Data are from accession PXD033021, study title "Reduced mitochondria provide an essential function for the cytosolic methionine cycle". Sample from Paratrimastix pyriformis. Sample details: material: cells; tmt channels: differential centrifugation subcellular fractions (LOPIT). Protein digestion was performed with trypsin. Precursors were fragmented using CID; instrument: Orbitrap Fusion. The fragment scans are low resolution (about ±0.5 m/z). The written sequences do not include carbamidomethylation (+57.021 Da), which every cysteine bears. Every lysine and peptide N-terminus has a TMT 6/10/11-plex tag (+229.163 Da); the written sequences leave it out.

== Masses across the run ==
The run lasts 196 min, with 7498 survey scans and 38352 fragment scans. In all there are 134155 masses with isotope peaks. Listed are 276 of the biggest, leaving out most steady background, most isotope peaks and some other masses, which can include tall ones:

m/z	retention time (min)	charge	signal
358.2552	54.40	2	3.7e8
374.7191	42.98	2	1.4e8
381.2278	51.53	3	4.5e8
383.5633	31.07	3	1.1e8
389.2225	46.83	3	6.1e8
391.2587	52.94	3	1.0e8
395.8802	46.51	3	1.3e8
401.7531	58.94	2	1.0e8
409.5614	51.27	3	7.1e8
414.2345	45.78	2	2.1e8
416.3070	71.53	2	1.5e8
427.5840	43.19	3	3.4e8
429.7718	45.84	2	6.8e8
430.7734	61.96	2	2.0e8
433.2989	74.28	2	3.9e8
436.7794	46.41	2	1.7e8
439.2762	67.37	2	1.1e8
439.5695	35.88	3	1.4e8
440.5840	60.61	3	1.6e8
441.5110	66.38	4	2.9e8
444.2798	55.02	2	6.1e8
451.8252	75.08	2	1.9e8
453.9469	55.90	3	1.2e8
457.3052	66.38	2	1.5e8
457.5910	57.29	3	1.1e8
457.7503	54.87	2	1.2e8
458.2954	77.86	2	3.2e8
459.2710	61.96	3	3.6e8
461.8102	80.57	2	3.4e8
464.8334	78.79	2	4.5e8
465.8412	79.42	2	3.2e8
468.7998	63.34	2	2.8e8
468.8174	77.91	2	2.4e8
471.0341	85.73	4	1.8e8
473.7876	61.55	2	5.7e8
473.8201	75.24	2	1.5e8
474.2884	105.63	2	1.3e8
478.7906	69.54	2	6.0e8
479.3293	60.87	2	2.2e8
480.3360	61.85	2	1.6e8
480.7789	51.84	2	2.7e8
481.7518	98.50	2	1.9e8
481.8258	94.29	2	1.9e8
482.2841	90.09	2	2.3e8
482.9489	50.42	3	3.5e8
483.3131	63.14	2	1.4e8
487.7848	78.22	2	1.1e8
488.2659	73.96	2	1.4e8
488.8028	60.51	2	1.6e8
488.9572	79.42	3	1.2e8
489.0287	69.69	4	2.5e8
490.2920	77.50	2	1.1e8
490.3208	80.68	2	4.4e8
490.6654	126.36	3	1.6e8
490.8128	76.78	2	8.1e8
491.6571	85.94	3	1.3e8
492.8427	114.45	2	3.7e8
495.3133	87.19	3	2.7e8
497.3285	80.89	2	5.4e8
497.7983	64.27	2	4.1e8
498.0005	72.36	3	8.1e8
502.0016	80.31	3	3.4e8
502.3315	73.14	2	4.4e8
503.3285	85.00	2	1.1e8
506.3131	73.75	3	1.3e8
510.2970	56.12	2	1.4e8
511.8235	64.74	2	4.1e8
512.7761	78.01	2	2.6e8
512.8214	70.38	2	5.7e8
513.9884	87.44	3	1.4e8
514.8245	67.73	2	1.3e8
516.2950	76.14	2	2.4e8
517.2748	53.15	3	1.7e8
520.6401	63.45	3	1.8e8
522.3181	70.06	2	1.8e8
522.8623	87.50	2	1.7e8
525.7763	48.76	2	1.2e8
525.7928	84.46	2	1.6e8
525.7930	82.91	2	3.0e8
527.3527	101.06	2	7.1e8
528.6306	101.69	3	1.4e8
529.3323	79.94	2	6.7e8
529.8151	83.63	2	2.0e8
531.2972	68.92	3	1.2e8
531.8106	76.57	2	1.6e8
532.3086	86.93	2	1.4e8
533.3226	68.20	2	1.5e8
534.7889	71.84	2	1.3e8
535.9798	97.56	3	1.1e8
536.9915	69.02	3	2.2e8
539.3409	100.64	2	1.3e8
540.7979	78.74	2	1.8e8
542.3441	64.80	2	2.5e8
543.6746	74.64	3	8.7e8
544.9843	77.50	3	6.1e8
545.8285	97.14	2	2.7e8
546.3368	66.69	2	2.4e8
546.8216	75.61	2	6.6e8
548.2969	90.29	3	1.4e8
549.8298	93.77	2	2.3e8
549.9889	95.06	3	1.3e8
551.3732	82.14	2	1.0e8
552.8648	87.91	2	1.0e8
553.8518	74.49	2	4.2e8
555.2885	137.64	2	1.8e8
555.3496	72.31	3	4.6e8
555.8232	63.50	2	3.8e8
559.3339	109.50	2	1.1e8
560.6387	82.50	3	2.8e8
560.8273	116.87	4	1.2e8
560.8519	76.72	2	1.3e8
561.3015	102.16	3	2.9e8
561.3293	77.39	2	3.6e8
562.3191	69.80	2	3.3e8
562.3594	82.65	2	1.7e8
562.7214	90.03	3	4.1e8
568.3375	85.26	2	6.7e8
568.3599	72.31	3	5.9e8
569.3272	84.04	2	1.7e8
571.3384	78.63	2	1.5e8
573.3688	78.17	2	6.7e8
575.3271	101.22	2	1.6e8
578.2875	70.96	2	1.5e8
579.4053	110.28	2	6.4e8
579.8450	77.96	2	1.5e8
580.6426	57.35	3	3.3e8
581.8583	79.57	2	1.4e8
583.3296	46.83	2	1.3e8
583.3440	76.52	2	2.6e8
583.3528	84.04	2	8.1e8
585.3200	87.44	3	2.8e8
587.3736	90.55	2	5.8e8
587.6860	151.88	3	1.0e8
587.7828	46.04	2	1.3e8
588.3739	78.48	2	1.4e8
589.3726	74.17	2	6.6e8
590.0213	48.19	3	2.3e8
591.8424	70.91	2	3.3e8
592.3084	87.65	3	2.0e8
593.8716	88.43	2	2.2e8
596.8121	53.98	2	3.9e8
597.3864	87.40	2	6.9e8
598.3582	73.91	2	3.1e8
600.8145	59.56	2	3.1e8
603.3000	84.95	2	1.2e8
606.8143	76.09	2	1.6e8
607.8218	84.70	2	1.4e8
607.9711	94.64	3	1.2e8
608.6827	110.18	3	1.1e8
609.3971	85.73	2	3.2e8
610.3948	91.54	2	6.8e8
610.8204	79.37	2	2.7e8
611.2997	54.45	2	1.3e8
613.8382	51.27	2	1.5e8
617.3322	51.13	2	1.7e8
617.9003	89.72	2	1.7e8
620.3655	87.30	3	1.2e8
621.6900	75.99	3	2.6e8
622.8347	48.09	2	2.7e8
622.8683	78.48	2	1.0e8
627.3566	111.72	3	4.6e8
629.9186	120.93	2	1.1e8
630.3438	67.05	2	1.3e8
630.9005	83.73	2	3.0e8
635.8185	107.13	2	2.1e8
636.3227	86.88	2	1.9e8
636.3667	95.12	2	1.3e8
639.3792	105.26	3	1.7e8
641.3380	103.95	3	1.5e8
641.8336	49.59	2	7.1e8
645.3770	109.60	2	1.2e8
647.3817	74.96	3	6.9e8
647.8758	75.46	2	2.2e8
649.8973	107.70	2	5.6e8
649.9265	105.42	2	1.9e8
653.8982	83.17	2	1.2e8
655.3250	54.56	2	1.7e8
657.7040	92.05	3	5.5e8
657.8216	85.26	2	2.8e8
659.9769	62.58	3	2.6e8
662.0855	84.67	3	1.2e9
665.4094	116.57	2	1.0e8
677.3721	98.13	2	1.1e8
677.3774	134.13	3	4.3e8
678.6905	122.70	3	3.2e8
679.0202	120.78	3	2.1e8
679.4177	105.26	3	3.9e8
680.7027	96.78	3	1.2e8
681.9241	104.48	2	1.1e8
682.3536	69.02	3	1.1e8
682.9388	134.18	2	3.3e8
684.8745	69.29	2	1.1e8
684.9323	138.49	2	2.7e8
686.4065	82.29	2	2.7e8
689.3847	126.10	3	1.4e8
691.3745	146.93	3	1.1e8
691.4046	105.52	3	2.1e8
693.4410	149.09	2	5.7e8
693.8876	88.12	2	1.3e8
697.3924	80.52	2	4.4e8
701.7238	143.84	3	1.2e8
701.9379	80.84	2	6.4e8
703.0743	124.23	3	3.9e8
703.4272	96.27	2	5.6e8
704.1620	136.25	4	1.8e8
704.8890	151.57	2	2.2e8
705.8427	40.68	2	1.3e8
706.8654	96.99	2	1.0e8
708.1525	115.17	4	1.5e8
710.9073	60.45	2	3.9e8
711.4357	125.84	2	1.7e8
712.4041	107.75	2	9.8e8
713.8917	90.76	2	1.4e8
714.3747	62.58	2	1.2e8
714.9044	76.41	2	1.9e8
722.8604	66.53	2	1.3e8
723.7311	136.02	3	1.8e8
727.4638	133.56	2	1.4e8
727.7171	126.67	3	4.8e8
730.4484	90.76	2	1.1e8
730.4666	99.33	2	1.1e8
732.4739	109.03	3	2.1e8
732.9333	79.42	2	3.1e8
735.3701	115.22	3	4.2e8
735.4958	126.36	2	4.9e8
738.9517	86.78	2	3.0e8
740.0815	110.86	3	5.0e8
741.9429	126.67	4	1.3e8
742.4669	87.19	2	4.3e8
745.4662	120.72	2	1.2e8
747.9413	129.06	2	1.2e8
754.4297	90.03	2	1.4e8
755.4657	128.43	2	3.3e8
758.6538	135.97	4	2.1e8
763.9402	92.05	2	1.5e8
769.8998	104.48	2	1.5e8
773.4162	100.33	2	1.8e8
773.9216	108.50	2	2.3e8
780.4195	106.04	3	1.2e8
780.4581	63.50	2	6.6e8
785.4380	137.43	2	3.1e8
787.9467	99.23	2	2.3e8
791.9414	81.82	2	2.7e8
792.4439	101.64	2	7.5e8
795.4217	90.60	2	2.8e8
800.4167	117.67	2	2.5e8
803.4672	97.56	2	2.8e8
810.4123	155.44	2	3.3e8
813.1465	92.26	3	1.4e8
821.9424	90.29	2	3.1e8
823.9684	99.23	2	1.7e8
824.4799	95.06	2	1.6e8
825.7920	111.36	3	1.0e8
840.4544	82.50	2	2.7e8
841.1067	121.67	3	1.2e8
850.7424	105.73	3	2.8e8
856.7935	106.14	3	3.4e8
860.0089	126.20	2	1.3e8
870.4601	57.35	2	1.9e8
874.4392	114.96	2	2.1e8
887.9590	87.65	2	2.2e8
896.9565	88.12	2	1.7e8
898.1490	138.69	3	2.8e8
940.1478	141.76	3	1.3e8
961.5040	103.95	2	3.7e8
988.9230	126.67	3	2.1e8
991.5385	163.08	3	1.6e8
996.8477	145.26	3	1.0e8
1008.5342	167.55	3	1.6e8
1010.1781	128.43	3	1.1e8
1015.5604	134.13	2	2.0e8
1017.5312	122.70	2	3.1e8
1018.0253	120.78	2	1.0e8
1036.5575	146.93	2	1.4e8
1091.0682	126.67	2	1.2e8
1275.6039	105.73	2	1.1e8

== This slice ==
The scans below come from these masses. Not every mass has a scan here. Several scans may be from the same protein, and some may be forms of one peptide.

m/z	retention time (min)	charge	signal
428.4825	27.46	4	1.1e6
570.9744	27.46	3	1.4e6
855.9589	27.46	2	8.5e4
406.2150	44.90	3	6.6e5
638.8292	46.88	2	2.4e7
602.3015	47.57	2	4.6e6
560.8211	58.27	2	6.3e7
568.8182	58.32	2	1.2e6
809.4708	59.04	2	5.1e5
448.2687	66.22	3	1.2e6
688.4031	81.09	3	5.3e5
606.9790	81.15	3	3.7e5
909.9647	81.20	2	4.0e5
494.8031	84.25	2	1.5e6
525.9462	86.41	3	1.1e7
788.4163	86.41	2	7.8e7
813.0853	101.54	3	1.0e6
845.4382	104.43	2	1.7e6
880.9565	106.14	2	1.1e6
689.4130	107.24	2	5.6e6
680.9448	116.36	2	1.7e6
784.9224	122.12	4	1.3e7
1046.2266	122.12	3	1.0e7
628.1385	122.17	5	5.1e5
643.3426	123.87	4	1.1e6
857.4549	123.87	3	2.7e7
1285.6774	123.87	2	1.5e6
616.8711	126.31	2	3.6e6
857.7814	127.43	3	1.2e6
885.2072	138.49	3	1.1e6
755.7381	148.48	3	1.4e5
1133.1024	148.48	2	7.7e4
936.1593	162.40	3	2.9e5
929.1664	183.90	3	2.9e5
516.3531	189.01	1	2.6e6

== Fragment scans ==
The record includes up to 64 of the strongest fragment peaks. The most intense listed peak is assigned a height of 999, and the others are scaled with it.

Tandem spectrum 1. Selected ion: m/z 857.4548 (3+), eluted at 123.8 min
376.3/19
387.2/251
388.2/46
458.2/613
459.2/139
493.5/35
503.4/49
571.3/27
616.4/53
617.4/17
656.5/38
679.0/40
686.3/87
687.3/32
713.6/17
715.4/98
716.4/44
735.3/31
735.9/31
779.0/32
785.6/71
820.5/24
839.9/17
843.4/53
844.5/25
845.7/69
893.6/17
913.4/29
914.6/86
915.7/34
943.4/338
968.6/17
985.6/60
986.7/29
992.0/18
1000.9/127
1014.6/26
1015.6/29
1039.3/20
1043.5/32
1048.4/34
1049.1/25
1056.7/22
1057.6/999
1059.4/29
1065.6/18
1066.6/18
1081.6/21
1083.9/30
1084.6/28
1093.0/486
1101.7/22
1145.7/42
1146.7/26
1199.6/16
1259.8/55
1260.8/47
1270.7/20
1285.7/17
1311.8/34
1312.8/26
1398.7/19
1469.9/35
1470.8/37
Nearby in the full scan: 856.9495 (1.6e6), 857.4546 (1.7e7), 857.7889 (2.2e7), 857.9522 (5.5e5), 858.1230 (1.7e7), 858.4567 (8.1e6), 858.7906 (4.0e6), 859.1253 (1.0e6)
Peak identities: 387.2: y3, 458.2: y4, 571.3: y5, 686.3: y6, 785.6: y7, 913.4: y8, 1014.6: y9, 1101.7: y10, 1311.8: y12, 656.5: y12++, 503.4: b3, 616.4: b4, 715.4: b5, 843.4: b6, 914.6: b7, 985.6: b8, 1145.7: b9, 1259.8: b10, 679.0: b11++, 1469.9: b12, 779.0: b13++, 943.4: b16++, 1000.9: b17++, 1093.0: b19++, 388.2: y3 iso1, 459.2: y4 iso1, 617.4: b4 iso1, 687.3: y6 iso1, 716.4: b5 iso1, 844.5: b6 iso1, 915.7: b7 iso1, 986.7: b8 iso1, 1146.7: b9 iso1, 1260.8: b10 iso1, 1312.8: y12 iso1, 1470.8: b12 iso1
Putative peptide: SSVLVQAACNPLSTQVDIAPDR [99%]
From: Membrane-associated protein (PAPYR_1043, A0ABQ8UVC9)

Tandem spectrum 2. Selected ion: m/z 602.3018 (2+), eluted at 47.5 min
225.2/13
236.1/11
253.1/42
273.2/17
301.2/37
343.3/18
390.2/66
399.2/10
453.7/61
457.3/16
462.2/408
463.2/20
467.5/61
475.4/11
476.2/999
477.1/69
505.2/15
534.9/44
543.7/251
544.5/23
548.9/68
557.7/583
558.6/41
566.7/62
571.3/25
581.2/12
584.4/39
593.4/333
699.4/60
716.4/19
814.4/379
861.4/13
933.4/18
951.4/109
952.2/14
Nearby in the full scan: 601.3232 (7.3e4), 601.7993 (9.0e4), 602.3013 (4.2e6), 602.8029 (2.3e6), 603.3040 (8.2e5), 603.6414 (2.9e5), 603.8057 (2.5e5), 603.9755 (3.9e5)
Peak identities: 253.1: y2, 390.2: y3, 457.3: b2, 571.3: b3, 699.4: b4, 814.4: b5, 951.4: b6, 476.2: b6++, 557.7: b7++, 593.4: precursor-H2O++, 952.2: b6 iso1
Putative peptide: INNQDHYA [99%]
From: Membrane-associated protein (PAPYR_1043, A0ABQ8UVC9)

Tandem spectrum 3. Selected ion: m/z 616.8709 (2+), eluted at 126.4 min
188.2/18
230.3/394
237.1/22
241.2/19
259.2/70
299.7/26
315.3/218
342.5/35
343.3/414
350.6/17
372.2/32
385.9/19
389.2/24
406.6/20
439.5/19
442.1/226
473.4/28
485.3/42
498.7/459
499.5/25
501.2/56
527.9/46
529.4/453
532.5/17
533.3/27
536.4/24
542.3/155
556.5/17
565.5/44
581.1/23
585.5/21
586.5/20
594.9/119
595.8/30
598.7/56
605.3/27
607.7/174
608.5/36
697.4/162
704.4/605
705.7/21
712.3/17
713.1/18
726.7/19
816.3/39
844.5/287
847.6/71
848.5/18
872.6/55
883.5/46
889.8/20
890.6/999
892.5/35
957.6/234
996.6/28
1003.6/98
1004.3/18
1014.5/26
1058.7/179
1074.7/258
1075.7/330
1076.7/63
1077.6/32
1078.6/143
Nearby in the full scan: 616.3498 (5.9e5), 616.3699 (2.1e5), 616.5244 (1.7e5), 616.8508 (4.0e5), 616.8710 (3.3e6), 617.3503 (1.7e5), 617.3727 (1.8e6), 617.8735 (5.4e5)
Peak identities: 389.2: y3, 536.4: y4, 704.4: y6, 890.6: y7, 343.3: b1, 529.4: b2, 697.4: b4, 844.5: b5, 957.6: b6, 1058.7: b7, 259.2: y2-NH3, 372.2: y3-NH3, 872.6: y7-H2O, 315.3: a1, 501.2: a2
Putative peptide: IWPAFITR [99%]
From: ATPase AAA-type core domain-containing protein (PAPYR_6454, A0ABQ8UF68)

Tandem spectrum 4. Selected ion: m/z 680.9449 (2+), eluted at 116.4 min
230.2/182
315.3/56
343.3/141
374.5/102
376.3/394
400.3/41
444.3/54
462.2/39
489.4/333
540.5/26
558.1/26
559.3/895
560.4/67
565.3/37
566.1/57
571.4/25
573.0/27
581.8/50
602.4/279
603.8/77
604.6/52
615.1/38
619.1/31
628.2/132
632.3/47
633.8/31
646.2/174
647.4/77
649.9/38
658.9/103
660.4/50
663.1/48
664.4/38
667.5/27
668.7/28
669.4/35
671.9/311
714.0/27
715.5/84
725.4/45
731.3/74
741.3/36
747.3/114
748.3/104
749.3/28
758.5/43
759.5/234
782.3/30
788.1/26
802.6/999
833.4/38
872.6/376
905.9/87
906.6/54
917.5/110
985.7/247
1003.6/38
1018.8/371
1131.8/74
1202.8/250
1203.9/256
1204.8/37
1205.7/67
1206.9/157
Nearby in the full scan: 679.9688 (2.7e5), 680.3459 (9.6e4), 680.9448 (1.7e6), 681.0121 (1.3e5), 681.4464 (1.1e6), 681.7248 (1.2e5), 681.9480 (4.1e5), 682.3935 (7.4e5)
Peak identities: 376.3: y1, 489.4: y2, 602.4: y3, 715.5: y4, 802.6: y5, 917.5: y6, 1018.8: y7, 343.3: b1, 444.3: b2, 559.3: b3, 646.2: b4, 759.5: b5, 872.6: b6, 985.7: b7, 628.2: b4-H2O, 315.3: a1, 671.9: precursor-H2O++, 560.4: b3 iso1, 647.4: b4 iso1
Putative peptide: LTDSLLIK [99%]
From: F-box domain-containing protein (PAPYR_2939, A0ABQ8URL0)

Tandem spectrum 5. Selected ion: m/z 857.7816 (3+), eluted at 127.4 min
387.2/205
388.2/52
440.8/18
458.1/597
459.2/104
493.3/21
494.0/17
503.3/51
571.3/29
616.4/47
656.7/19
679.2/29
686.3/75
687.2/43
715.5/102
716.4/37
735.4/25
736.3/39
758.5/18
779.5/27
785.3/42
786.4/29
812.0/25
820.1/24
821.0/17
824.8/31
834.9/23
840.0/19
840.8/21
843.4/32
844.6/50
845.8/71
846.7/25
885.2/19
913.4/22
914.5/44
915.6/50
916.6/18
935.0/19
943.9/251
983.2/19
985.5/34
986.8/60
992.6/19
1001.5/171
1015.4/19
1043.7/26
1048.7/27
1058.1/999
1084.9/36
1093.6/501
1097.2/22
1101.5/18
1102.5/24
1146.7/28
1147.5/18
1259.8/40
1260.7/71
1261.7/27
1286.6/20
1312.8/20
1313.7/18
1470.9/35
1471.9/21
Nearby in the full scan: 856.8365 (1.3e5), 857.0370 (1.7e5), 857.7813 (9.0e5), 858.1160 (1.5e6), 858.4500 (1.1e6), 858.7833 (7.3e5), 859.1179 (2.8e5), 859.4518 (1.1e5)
Against scan 1, the neutral mass is about 0.98 Da heavier. Shared peaks include that scan's b13++, b16++, y3, y4, y5, y6, y7 and y8.
Peak identities: 387.2: y3, 458.1: y4, 571.3: y5, 686.3: y6, 785.3: y7, 913.4: y8, 503.3: b3, 616.4: b4, 715.5: b5, 844.6: b6, 915.6: b7, 986.8: b8, 1146.7: b9, 1260.7: b10, 1470.9: b12, 779.5: b13++, 943.9: b16++, 1001.5: b17++, 1048.7: b18-H2O++, 388.2: y3 iso1, 459.2: y4 iso1, 687.2: y6 iso1, 716.4: b5 iso1, 916.6: b7 iso1, 1261.7: b10 iso1, 1471.9: b12 iso1
Putative peptide: SSVLVQ[+0.9840]AACNPLSTQVDIAPDR [65%]; or SSVLVQAACN[+0.9840]PLSTQVDIAPDR [15%]; or SSVLVQAACNPLSTQ[+0.9840]VDIAPDR [10%]
From: Membrane-associated protein (PAPYR_1043, A0ABQ8UVC9)

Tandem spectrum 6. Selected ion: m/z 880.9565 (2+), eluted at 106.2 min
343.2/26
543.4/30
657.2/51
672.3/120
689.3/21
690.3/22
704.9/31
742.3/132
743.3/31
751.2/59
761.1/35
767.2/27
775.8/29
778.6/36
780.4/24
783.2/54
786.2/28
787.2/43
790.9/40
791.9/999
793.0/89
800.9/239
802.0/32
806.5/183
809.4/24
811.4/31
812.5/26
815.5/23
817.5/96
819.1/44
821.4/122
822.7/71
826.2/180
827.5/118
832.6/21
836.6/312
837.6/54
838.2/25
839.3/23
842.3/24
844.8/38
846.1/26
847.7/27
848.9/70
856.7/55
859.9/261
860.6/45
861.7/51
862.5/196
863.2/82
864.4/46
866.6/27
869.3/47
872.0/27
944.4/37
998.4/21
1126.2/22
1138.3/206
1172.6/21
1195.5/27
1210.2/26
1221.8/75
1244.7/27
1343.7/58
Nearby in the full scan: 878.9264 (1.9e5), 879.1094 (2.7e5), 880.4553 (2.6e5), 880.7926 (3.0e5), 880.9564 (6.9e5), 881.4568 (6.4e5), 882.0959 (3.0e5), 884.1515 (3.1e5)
Peak identities: 944.4: y10, 543.4: b3, 817.5: b5, 1244.7: b9, 1343.7: b10, 742.3: y8-H2O
Putative peptide: LTVNCPSDQVGTVAA [90%]
From: Membrane-associated protein (PAPYR_1043, A0ABQ8UVC9)

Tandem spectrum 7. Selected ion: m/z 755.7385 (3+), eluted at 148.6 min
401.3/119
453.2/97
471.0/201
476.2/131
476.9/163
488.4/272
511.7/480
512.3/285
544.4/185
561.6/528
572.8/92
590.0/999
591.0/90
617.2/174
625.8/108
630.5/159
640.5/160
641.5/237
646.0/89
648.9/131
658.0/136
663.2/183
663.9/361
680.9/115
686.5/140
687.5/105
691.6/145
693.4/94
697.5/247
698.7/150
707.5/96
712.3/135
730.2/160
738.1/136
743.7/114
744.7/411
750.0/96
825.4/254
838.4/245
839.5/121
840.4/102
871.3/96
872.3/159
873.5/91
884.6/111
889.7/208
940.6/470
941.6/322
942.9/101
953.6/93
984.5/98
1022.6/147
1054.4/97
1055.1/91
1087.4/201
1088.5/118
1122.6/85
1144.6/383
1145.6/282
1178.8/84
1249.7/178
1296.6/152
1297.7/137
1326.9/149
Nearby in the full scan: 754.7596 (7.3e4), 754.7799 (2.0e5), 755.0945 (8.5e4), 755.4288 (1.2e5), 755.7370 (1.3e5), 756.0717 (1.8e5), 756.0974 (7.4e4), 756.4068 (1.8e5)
Peak identities: 401.3: y3, 488.4: y4, 617.2: y5, 730.2: y6, 940.6: y8, 1087.4: y9, 544.4: y9++, 1144.6: y10, 572.8: y10++, 658.0: y12++, 838.4: b6, 1022.6: b8, 511.7: b8++, 561.6: b9++, 1178.8: b10, 590.0: b10++, 889.7: b15++, 712.3: y6-H2O or b12++, 825.4: y7-H2O or b14++, 750.0: precursor-H2O+++, 839.5: b6 iso1, 941.6: y8 iso1, 1088.5: y9 iso1, 1145.6: y10 iso1
Putative peptide: VDSSGYLAVGFPLIESPER [99%]
From: Uncharacterized protein (PAPYR_7184, A0ABQ8UG67)

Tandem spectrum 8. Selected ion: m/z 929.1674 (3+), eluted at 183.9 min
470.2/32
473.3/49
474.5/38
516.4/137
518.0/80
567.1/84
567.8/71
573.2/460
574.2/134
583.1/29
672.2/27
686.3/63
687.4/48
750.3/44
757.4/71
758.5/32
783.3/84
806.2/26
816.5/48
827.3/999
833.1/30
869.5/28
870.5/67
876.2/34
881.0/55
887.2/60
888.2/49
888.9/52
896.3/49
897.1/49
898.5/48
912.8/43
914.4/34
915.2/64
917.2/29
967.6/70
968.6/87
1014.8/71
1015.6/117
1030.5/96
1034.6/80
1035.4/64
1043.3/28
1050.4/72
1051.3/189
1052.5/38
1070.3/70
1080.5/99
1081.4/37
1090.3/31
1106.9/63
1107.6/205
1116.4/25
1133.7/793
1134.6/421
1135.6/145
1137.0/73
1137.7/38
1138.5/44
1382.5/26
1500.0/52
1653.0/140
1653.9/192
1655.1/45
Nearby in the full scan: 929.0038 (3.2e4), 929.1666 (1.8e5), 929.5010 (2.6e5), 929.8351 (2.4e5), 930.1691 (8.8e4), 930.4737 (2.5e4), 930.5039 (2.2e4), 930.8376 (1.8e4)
Peak identities: 516.4: y4, 573.2: y5, 686.3: y6, 757.4: y7, 870.5: y8, 1653.0: y15, 827.3: y15++, 816.5: b6, 1034.6: b8, 518.0: b8++, 1133.7: b9, 869.5: b7-H2O, 574.2: y5 iso1, 758.5: y7 iso1, 1035.4: b8 iso1, 1134.6: b9 iso1
Putative peptide: TLDLSGAFVPPCDLAELALGPFPR [90%]
From: F-box domain-containing protein (PAPYR_2939, A0ABQ8URL0)

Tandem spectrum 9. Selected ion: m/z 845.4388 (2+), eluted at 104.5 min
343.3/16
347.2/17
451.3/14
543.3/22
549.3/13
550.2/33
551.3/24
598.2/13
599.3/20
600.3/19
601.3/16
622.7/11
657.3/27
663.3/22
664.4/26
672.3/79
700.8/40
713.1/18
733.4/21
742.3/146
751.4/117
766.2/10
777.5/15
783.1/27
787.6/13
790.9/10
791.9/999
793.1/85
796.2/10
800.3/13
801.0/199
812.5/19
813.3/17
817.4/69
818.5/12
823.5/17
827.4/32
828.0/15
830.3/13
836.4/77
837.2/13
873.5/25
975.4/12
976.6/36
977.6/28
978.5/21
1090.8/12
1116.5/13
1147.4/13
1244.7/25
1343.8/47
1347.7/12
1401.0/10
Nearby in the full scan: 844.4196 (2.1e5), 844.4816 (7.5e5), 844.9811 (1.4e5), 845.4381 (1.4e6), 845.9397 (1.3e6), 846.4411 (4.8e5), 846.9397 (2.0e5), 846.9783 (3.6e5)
Compared with scan 6, the neutral mass is about 71.04 Da lighter. The peaks in common include that scan's b3, b5, b9 and b10. Moved by the same mass: that scan's y10 to 873.5 (y9 here).
Peak identities: 873.5: y9, 543.3: b3, 657.3: b4, 817.4: b5, 1244.7: b9, 1343.8: b10, 672.3: y7-NH3, 836.4: precursor-H2O++, 818.5: b5 iso1
Putative peptide: LTVNCPSDQVGTVA [90%]
From: Membrane-associated protein (PAPYR_1043, A0ABQ8UVC9)

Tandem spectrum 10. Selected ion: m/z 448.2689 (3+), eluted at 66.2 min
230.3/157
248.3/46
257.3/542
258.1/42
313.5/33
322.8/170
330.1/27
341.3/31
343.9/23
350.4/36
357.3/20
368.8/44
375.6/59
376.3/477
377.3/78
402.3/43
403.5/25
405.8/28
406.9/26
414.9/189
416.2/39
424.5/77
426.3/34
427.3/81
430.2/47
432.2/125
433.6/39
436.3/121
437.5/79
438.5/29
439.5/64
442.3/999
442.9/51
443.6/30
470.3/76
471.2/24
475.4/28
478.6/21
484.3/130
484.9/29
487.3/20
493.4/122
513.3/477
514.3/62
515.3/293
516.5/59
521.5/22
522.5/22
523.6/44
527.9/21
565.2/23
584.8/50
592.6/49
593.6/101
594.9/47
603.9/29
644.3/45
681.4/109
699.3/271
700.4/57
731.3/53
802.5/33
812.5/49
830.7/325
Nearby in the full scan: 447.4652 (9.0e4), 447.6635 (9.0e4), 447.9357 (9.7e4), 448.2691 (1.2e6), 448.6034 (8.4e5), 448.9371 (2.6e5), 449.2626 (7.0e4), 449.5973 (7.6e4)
Peak identities: 376.3: y1, 513.3: y2, 257.3: y2++, 644.3: y3, 322.8: y3++, 731.3: y4, 414.9: y5++, 402.3: b2, 515.3: b3, 699.3: b5, 830.7: b6, 484.3: b7++, 681.4: b5-H2O, 487.3: a3, 442.3: precursor-H2O+++, 377.3: y1 iso1, 514.3: y2 iso1, 700.4: b5 iso1
Putative peptide: ATLPSMHK [99%]
From: Membrane-associated protein (PAPYR_1043, A0ABQ8UVC9)

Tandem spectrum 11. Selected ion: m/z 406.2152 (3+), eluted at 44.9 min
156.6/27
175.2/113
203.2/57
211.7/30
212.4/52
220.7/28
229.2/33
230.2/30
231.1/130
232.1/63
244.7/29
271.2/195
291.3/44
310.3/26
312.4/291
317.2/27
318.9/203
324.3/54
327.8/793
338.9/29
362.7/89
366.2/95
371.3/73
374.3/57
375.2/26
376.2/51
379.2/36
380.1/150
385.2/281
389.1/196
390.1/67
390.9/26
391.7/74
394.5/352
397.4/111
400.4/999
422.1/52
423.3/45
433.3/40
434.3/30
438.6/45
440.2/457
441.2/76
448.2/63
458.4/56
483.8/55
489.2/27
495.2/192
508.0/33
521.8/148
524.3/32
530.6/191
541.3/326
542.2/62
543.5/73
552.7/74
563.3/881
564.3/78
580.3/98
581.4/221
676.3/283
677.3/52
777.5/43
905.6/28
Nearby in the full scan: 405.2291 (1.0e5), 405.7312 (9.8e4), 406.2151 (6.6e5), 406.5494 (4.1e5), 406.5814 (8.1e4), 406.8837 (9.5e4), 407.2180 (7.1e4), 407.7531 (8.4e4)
Peak identities: 175.2: y1, 440.2: y3, 541.3: y4, 271.2: y4++, 327.8: y5++, 385.2: y6++, 317.2: b1, 448.2: b2, 563.3: b3, 676.3: b4, 777.5: b5, 389.1: b5++, 905.6: b6, 521.8: b7++, 524.3: y4-NH3, 318.9: y5-H2O++, 380.1: b5-H2O++, 400.4: precursor-H2O+++, 441.2: y3 iso1, 542.2: y4 iso1, 564.3: b3 iso1, 677.3: b4 iso1
Putative peptide: SMDLTQHR [99%]
From: Membrane-associated protein (PAPYR_1043, A0ABQ8UVC9)

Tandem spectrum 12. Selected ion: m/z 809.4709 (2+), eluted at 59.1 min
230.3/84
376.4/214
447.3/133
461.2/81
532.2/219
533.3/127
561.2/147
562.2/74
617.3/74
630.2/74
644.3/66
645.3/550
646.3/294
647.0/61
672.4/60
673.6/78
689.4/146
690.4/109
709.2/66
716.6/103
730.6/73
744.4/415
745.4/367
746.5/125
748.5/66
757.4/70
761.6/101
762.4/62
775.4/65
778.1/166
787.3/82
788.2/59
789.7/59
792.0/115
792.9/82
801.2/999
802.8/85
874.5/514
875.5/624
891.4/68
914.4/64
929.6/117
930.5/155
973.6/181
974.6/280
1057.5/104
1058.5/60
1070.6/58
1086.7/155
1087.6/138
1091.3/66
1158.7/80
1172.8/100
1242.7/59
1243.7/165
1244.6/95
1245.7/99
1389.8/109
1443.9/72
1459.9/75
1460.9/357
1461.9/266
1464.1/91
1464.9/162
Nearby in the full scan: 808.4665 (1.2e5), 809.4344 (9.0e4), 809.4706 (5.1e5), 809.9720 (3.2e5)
Peak identities: 376.4: y1, 447.3: y2, 561.2: y3, 689.4: y4, 874.5: y6, 973.6: y7, 1086.7: y8, 461.2: b3, 532.2: b4, 645.3: b5, 744.4: b6, 929.6: b8, 1057.5: b9, 1242.7: b11, 672.4: y4-NH3, 617.3: a5, 646.3: b5 iso1, 1058.5: b9 iso1
Putative peptide: GSSALVGQQNAK [99%]
From: ATPase AAA-type core domain-containing protein (PAPYR_6454, A0ABQ8UF68)

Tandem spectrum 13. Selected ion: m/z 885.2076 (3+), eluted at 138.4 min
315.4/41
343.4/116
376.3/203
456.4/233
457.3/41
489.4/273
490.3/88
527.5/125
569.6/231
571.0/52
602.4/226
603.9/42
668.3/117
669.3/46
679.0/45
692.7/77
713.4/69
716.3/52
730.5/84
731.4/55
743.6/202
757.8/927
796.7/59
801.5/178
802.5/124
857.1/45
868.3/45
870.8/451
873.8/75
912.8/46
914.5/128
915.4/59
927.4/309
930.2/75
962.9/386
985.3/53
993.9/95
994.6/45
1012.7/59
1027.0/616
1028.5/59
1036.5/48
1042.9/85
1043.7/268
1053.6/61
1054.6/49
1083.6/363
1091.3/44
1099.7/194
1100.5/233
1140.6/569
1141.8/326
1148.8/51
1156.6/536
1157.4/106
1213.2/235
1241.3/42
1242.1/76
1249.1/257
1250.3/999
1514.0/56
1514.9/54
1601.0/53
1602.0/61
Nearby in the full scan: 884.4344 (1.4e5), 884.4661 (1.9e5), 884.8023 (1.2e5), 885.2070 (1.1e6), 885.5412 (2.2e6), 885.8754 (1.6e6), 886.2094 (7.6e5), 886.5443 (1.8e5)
Peak identities: 927.4: y8, 692.7: y10++, 870.8: y13++, 1099.7: y17++, 1156.6: y18++, 343.4: b1, 456.4: b2, 569.6: b3, 912.8: y14-H2O++, 315.4: a1, 1027.0: y9 or b7, 457.3: b2 iso1
Putative peptide: LLLN[+0.9840]QTLDEKVAELRLLGR [30%]; or LLLNQ[+0.9840]TLDEKVAELRLLGR [20%]
From: ATPase AAA-type core domain-containing protein (PAPYR_6454, A0ABQ8UF68), if the peptide is right

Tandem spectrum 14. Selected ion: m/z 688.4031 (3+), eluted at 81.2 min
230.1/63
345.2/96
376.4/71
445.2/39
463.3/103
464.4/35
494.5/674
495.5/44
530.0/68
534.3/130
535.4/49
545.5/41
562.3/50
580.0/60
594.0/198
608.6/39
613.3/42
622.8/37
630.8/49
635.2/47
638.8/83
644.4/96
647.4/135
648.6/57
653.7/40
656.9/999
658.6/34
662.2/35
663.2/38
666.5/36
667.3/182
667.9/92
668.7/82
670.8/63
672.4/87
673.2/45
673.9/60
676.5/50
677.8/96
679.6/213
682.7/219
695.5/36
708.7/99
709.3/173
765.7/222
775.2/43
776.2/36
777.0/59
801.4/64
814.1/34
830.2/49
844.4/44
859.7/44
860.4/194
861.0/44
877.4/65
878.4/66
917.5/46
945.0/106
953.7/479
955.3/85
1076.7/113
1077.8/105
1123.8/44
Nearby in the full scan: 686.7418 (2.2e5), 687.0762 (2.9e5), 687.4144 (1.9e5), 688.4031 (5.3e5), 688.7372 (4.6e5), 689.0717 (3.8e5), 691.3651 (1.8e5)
Peak identities: 376.4: y1, 463.3: y2, 534.3: y3, 647.4: y4, 1076.7: y8, 775.2: y10++, 860.4: y12++, 345.2: b1, 494.5: b5++, 594.0: b7++, 644.4: b8++, 709.3: b9++, 765.7: b10++, 844.4: b12++, 445.2: y2-H2O, 682.7: precursor-H2O+++, 464.4: y2 iso1, 535.4: y3 iso1, 648.6: y4 iso1
Putative peptide: DGIKDAQTELASK [99%]
From: Uncharacterized protein (PAPYR_7184, A0ABQ8UG67)

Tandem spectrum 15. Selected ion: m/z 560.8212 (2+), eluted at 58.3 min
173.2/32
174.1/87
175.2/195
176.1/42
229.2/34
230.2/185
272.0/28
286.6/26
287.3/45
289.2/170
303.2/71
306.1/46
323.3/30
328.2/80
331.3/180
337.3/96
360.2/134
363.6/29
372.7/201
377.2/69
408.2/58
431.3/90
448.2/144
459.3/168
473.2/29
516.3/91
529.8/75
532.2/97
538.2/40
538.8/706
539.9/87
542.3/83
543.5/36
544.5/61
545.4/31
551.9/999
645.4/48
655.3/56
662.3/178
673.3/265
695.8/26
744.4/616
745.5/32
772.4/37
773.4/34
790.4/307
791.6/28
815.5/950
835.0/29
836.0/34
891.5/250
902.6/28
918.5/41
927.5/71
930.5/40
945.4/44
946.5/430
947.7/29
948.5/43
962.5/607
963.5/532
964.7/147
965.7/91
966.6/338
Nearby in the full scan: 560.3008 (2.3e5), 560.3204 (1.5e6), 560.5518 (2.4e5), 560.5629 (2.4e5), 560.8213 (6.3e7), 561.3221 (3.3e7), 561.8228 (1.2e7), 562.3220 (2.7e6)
Peak identities: 175.2: y1, 306.1: y2, 377.2: y3, 448.2: y4, 662.3: y6, 790.4: y7, 331.3: b1, 459.3: b2, 673.3: b4, 744.4: b5, 815.5: b6, 946.5: b7, 360.2: y3-NH3, 772.4: y7-H2O, 542.3: b3-H2O, 655.3: b4-H2O, 303.2: a1, 431.3: a2, 532.2: a3, 918.5: a7, 551.9: precursor-H2O++, 543.5: b3-H2O iso1, 745.5: b5 iso1
Putative peptide: TQTIAAMR [99%]
From: Membrane-associated protein (PAPYR_1043, A0ABQ8UVC9)

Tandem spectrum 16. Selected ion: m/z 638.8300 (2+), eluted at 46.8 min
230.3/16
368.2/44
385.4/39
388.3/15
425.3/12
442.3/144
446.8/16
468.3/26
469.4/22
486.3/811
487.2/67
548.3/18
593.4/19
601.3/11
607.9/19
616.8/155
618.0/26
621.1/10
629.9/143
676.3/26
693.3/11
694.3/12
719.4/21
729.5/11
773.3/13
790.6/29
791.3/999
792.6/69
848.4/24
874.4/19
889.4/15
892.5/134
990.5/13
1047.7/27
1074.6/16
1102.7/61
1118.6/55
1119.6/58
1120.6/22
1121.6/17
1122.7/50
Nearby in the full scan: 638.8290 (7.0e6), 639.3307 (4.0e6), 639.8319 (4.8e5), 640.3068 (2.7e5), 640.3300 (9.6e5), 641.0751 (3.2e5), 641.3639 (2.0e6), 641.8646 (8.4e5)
Peak identities: 385.4: y3, 486.3: y4, 676.3: b4, 791.3: b5, 892.5: b6, 1102.7: b8, 368.2: y3-NH3, 468.3: y4-H2O, 629.9: precursor-H2O++, 487.2: y4 iso1
Putative peptide: GTCQDTPLR [99%]
From: Membrane-associated protein (PAPYR_1043, A0ABQ8UVC9)

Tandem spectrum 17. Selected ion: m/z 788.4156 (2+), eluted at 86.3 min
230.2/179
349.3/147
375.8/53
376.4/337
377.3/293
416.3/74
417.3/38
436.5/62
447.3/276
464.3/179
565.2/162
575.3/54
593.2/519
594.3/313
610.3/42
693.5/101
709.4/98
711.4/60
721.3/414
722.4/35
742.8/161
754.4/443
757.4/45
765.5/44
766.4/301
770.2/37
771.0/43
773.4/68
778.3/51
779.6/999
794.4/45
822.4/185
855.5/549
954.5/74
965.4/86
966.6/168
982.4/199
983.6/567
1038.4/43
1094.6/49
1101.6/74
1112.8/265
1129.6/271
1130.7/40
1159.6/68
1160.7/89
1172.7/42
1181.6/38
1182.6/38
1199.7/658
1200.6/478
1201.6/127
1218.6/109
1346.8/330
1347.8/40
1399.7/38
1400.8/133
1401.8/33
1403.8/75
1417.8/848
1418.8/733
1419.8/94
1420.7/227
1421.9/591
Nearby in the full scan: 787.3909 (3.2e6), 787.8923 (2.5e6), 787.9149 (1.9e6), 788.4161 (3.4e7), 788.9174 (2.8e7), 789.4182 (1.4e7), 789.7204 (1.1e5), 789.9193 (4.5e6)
Peak identities: 376.4: y1, 447.3: y2, 754.4: y4, 855.5: y5, 983.6: y6, 1199.7: y8, 377.3: b1, 464.3: b2, 593.2: b3, 721.3: b4, 822.4: b5, 982.4: b6, 1129.6: b7, 966.6: y6-NH3, 1094.6: y7-H2O, 1181.6: y8-H2O, 575.3: b3-H2O, 965.4: b6-NH3, 349.3: a1, 565.2: a3, 693.5: a4, 794.4: a5, 954.5: a6, 1101.6: a7, 1172.7: a8, 779.6: precursor-H2O++, 722.4: b4 iso1, 1130.7: b7 iso1
Putative peptide: FSEQTCFAK [99%]
From: Membrane-associated protein (PAPYR_1043, A0ABQ8UVC9)

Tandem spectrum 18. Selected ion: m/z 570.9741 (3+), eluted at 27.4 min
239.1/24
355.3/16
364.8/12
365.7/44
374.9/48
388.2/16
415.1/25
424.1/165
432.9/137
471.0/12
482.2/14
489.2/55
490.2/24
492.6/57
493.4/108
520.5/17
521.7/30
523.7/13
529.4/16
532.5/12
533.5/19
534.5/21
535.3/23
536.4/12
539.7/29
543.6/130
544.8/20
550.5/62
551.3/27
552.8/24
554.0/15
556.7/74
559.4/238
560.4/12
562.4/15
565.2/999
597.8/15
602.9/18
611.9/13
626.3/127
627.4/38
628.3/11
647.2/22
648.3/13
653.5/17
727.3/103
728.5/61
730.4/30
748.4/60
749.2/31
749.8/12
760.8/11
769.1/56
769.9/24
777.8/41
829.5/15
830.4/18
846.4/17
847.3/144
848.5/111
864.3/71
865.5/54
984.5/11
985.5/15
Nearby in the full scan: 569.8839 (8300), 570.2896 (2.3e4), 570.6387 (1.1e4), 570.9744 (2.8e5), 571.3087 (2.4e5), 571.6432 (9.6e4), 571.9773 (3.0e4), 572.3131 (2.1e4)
Peak identities: 489.2: y4, 626.3: y5, 727.3: y6, 864.3: y7, 432.9: y7++, 647.2: b4, 748.4: b5, 984.5: b7, 492.6: b7++, 543.6: b8++, 769.1: b12++, 730.4: b5-H2O, 847.3: b6 or y7-NH3, 565.2: precursor-H2O+++, 490.2: y4 iso1, 627.4: y5 iso1, 728.5: y6 iso1
Putative peptide: TTTNTVHTHTVNR [99%]
From: Membrane-associated protein (PAPYR_1043, A0ABQ8UVC9)

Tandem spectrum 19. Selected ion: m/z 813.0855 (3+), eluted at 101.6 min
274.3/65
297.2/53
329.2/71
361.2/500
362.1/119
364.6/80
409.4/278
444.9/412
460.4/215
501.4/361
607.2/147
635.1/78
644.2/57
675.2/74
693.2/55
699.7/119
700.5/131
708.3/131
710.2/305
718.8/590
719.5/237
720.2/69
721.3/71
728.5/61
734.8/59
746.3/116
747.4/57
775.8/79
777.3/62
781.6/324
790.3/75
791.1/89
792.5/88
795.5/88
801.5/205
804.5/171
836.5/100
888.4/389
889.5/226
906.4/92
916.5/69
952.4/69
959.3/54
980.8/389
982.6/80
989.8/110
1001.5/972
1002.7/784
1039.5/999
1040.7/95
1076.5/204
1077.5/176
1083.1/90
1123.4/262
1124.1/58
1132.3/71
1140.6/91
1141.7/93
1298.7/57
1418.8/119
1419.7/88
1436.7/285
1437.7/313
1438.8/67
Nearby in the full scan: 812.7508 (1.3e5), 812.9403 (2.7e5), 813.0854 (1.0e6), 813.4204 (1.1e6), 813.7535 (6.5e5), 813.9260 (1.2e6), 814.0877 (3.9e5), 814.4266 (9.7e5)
Peak identities: 274.3: y2, 361.2: y3, 460.4: y4, 607.2: y5, 708.3: y6, 952.4: y8, 1039.5: y9, 1140.6: y10, 635.1: y11++, 1436.7: y13, 718.8: y13++, 775.8: y14++, 1040.7: y20++, 675.2: b5, 746.3: b6, 409.4: b7++, 888.4: b8, 444.9: b8++, 1001.5: b9, 501.4: b9++, 699.7: b13++, 1132.3: b21++, 989.8: b18++ or y19++, 1123.4: y10-NH3 or b21-H2O++, 362.1: y3 iso1, 747.4: b6 iso1, 889.5: b8 iso1, 1437.7: y13 iso1
Putative peptide: GATESAAALPAQTSDETFVSVR [99%]
From: Multidrug resistance-associated protein (PAPYR_4695, A0ABQ8URN4)

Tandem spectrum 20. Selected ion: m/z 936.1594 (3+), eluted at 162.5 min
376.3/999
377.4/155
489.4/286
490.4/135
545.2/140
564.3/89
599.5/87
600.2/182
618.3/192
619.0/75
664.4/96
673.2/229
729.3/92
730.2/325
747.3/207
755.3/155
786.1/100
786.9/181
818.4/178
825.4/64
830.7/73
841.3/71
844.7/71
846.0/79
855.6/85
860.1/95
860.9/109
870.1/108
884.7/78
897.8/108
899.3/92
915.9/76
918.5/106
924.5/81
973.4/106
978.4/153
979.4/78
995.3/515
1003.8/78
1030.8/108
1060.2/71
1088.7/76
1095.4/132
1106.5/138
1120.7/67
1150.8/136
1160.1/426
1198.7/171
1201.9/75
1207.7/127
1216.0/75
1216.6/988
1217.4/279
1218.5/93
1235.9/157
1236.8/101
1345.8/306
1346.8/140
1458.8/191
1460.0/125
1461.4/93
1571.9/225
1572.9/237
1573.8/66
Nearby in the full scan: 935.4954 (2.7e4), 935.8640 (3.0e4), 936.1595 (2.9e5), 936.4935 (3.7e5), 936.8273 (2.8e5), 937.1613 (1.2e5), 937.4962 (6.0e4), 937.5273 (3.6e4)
Peak identities: 376.3: y1, 489.4: y2, 618.3: y3, 747.3: y4, 818.4: y5, 978.4: y6, 1106.5: y7, 897.8: y13++, 545.2: b3, 755.3: b5, 564.3: b8++, 1198.7: b9, 1345.8: b10, 673.2: b10++, 1458.8: b11, 730.2: b11++, 1571.9: b12, 786.9: b12++, 995.3: b15++, 1030.8: b16++, 1095.4: b17++, 1216.0: b19++, 729.3: y4-H2O, 1088.7: y7-H2O, 664.4: b10-H2O++, 1150.8: b18-H2O++, 377.4: y1 iso1, 979.4: y6 iso1, 1346.8: b10 iso1, 1572.9: b12 iso1
Putative peptide: SIDPIEQDAFLLEQCAEEIK [99%]
From: Conserved oligomeric Golgi complex subunit 6 (PAPYR_7198, A0ABQ8UGU9)

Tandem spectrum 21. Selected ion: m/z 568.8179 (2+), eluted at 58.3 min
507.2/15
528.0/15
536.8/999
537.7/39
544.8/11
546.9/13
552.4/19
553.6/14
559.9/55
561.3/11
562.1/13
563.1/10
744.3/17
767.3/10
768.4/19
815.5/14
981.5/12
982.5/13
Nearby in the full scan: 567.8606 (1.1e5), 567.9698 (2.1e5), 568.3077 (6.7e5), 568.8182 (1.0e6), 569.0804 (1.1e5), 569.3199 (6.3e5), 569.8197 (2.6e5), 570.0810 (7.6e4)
Peak identities: 559.9: precursor-H2O++
Putative peptide: TQTIAAM[+15.9949]R [90%]
From: Membrane-associated protein (PAPYR_1043, A0ABQ8UVC9)

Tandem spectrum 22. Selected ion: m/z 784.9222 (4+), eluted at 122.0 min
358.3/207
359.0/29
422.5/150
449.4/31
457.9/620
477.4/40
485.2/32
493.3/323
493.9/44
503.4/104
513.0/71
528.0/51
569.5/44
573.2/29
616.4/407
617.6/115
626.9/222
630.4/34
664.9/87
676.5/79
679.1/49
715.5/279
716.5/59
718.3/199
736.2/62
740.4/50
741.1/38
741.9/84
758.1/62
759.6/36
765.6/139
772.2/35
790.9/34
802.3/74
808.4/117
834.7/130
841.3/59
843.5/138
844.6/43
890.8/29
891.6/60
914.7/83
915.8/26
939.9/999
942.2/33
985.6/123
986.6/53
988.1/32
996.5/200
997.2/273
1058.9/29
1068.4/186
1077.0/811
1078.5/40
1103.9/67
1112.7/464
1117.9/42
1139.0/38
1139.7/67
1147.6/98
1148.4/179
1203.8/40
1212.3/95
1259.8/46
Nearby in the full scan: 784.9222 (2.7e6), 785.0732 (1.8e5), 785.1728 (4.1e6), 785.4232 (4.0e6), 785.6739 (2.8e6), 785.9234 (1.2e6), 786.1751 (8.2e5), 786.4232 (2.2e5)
Against scan 1, the neutral mass is about 566.32 Da heavier. Recurring here: that scan's b3, b4, b5, b6, b7, b8 and b10. Shifted by that mass, divided by the ion's charge: that scan's y12++ to 939.9 (y17++ here).
Peak identities: 569.5: y10++, 676.5: y12++, 740.4: y13++, 790.9: y14++, 834.7: y15++, 939.9: y17++, 996.5: y18++, 664.9: y18+++, 1077.0: y19++, 718.3: y19+++, 741.9: y20+++, 1147.6: y21++, 765.6: y21+++, 808.4: y22+++, 503.4: b3, 616.4: b4, 715.5: b5, 358.3: b5++, 843.5: b6, 422.5: b6++, 914.7: b7, 457.9: b7++, 985.6: b8, 1259.8: b10, 626.9: y11++ or y17+++, 716.5: b5 iso1, 844.6: b6 iso1, 915.8: b7 iso1, 986.6: b8 iso1
Putative peptide: SSVLVQAACNPLSTQVDIAPDRLEAPR [99%]
From: Membrane-associated protein (PAPYR_1043, A0ABQ8UVC9)

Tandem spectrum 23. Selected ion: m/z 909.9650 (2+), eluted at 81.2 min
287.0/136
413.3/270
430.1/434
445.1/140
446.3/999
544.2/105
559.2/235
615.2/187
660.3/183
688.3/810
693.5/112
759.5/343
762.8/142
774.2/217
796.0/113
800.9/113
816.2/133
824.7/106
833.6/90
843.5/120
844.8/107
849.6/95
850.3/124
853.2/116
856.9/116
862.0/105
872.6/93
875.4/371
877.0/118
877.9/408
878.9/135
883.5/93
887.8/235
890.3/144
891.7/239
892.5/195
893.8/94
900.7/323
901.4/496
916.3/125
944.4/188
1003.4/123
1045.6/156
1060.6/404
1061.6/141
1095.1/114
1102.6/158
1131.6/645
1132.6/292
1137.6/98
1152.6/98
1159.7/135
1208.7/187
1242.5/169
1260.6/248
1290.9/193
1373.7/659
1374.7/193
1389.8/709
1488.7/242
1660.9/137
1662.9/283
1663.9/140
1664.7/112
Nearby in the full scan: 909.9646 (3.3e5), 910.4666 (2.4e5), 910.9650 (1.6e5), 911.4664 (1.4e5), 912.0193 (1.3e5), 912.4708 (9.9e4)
Peak identities: 430.1: y4, 660.3: y6, 774.2: y8, 875.4: y9, 1003.4: y10, 1060.6: y11, 1131.6: y12, 1260.6: y13, 1373.7: y14, 1488.7: y15, 446.3: b2, 559.2: b3, 688.3: b4, 759.5: b5, 944.4: b7, 1045.6: b8, 1102.6: b9, 1159.7: b10, 1389.8: b12, 413.3: y4-NH3, 901.4: precursor-H2O++, 1061.6: y11 iso1, 1132.6: y12 iso1, 1374.7: y14 iso1
Putative peptide: TDLEAGQTGGMVPSAR [99%]
From: Ribonuclease CAF1 (PAPYR_4127, A0ABQ8UKJ9)

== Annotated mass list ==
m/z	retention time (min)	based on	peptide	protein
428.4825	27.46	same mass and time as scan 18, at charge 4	TTTNTVHTHTVNR	Membrane-associated protein (A0ABQ8UVC9)
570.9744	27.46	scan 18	TTTNTVHTHTVNR	Membrane-associated protein (A0ABQ8UVC9)
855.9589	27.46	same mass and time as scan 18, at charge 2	TTTNTVHTHTVNR	Membrane-associated protein (A0ABQ8UVC9)
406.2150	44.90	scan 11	SMDLTQHR	Membrane-associated protein (A0ABQ8UVC9)
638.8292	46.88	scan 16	GTCQDTPLR	Membrane-associated protein (A0ABQ8UVC9)
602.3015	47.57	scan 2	INNQDHYA	Membrane-associated protein (A0ABQ8UVC9)
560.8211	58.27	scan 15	TQTIAAMR	Membrane-associated protein (A0ABQ8UVC9)
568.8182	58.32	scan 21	TQTIAAM[+15.9949]R	Membrane-associated protein (A0ABQ8UVC9)
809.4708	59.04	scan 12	GSSALVGQQNAK	ATPase AAA-type core domain-containing protein (A0ABQ8UF68)
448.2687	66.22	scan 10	ATLPSMHK	Membrane-associated protein (A0ABQ8UVC9)
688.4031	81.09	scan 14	DGIKDAQTELASK	Uncharacterized protein (A0ABQ8UG67)
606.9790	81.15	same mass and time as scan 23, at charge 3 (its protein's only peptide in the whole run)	TDLEAGQTGGMVPSAR	Ribonuclease CAF1 (A0ABQ8UKJ9) (rests on one peptide)
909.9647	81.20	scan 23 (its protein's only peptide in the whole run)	TDLEAGQTGGMVPSAR	Ribonuclease CAF1 (A0ABQ8UKJ9) (rests on one peptide)
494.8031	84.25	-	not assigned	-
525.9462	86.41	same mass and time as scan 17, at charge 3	FSEQTCFAK	Membrane-associated protein (A0ABQ8UVC9)
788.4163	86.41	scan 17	FSEQTCFAK	Membrane-associated protein (A0ABQ8UVC9)
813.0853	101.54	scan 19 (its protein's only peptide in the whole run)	GATESAAALPAQTSDETFVSVR	Multidrug resistance-associated protein (A0ABQ8URN4) (rests on one peptide)
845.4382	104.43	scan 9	LTVNCPSDQVGTVA	Membrane-associated protein (A0ABQ8UVC9)
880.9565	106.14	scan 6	LTVNCPSDQVGTVAA	Membrane-associated protein (A0ABQ8UVC9)
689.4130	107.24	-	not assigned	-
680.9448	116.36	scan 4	LTDSLLIK	F-box domain-containing protein (A0ABQ8URL0)
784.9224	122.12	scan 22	SSVLVQAACNPLSTQVDIAPDRLEAPR	Membrane-associated protein (A0ABQ8UVC9)
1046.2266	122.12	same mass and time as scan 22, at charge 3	SSVLVQAACNPLSTQVDIAPDRLEAPR	Membrane-associated protein (A0ABQ8UVC9)
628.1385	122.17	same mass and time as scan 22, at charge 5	SSVLVQAACNPLSTQVDIAPDRLEAPR	Membrane-associated protein (A0ABQ8UVC9)
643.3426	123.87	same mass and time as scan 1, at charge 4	SSVLVQAACNPLSTQVDIAPDR	Membrane-associated protein (A0ABQ8UVC9)
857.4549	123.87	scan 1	SSVLVQAACNPLSTQVDIAPDR	Membrane-associated protein (A0ABQ8UVC9)
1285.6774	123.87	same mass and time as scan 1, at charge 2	SSVLVQAACNPLSTQVDIAPDR	Membrane-associated protein (A0ABQ8UVC9)
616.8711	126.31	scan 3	IWPAFITR	ATPase AAA-type core domain-containing protein (A0ABQ8UF68)
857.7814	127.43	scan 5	SSVLVQ[+0.9840]AACNPLSTQVDIAPDR (site uncertain)	Membrane-associated protein (A0ABQ8UVC9)
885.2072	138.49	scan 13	LLLN[+0.9840]QTLDEKVAELRLLGR (only a guess)	ATPase AAA-type core domain-containing protein (A0ABQ8UF68), if the peptide is right
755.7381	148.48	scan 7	VDSSGYLAVGFPLIESPER	Uncharacterized protein (A0ABQ8UG67)
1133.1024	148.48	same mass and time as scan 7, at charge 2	VDSSGYLAVGFPLIESPER	Uncharacterized protein (A0ABQ8UG67)
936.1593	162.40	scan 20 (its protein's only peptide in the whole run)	SIDPIEQDAFLLEQCAEEIK	Conserved oligomeric Golgi complex subunit 6 (A0ABQ8UGU9) (rests on one peptide)
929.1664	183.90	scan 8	TLDLSGAFVPPCDLAELALGPFPR	F-box domain-containing protein (A0ABQ8URL0)
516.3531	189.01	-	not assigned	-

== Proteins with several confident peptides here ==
- Scans 1, 2, 5, 6, 9, 10, 11, 15, 16, 17, 18, 21 and 22: 11 peptides of Membrane-associated protein (PAPYR_1043, A0ABQ8UVC9). These scans cover residues 251-258, 300-308, 315-329, 428-462, 471-478, 552-559, 569-581 and 672-680 of its 1609 residues.
- Scans 3 and 12: 2 peptides of ATPase AAA-type core domain-containing protein (PAPYR_6454, A0ABQ8UF68). These scans cover residues 88-95 and 111-122 of its 290 residues. Scan 13 may belong here too.
- Scans 4 and 8: 2 peptides of F-box domain-containing protein (PAPYR_2939, A0ABQ8URL0). These scans cover residues 74-81 and 555-578 of its 662 residues.
- Scans 7 and 14: 2 peptides of Uncharacterized protein (PAPYR_7184, A0ABQ8UG67). These scans cover residues 30-42 and 152-170 of its 663 residues.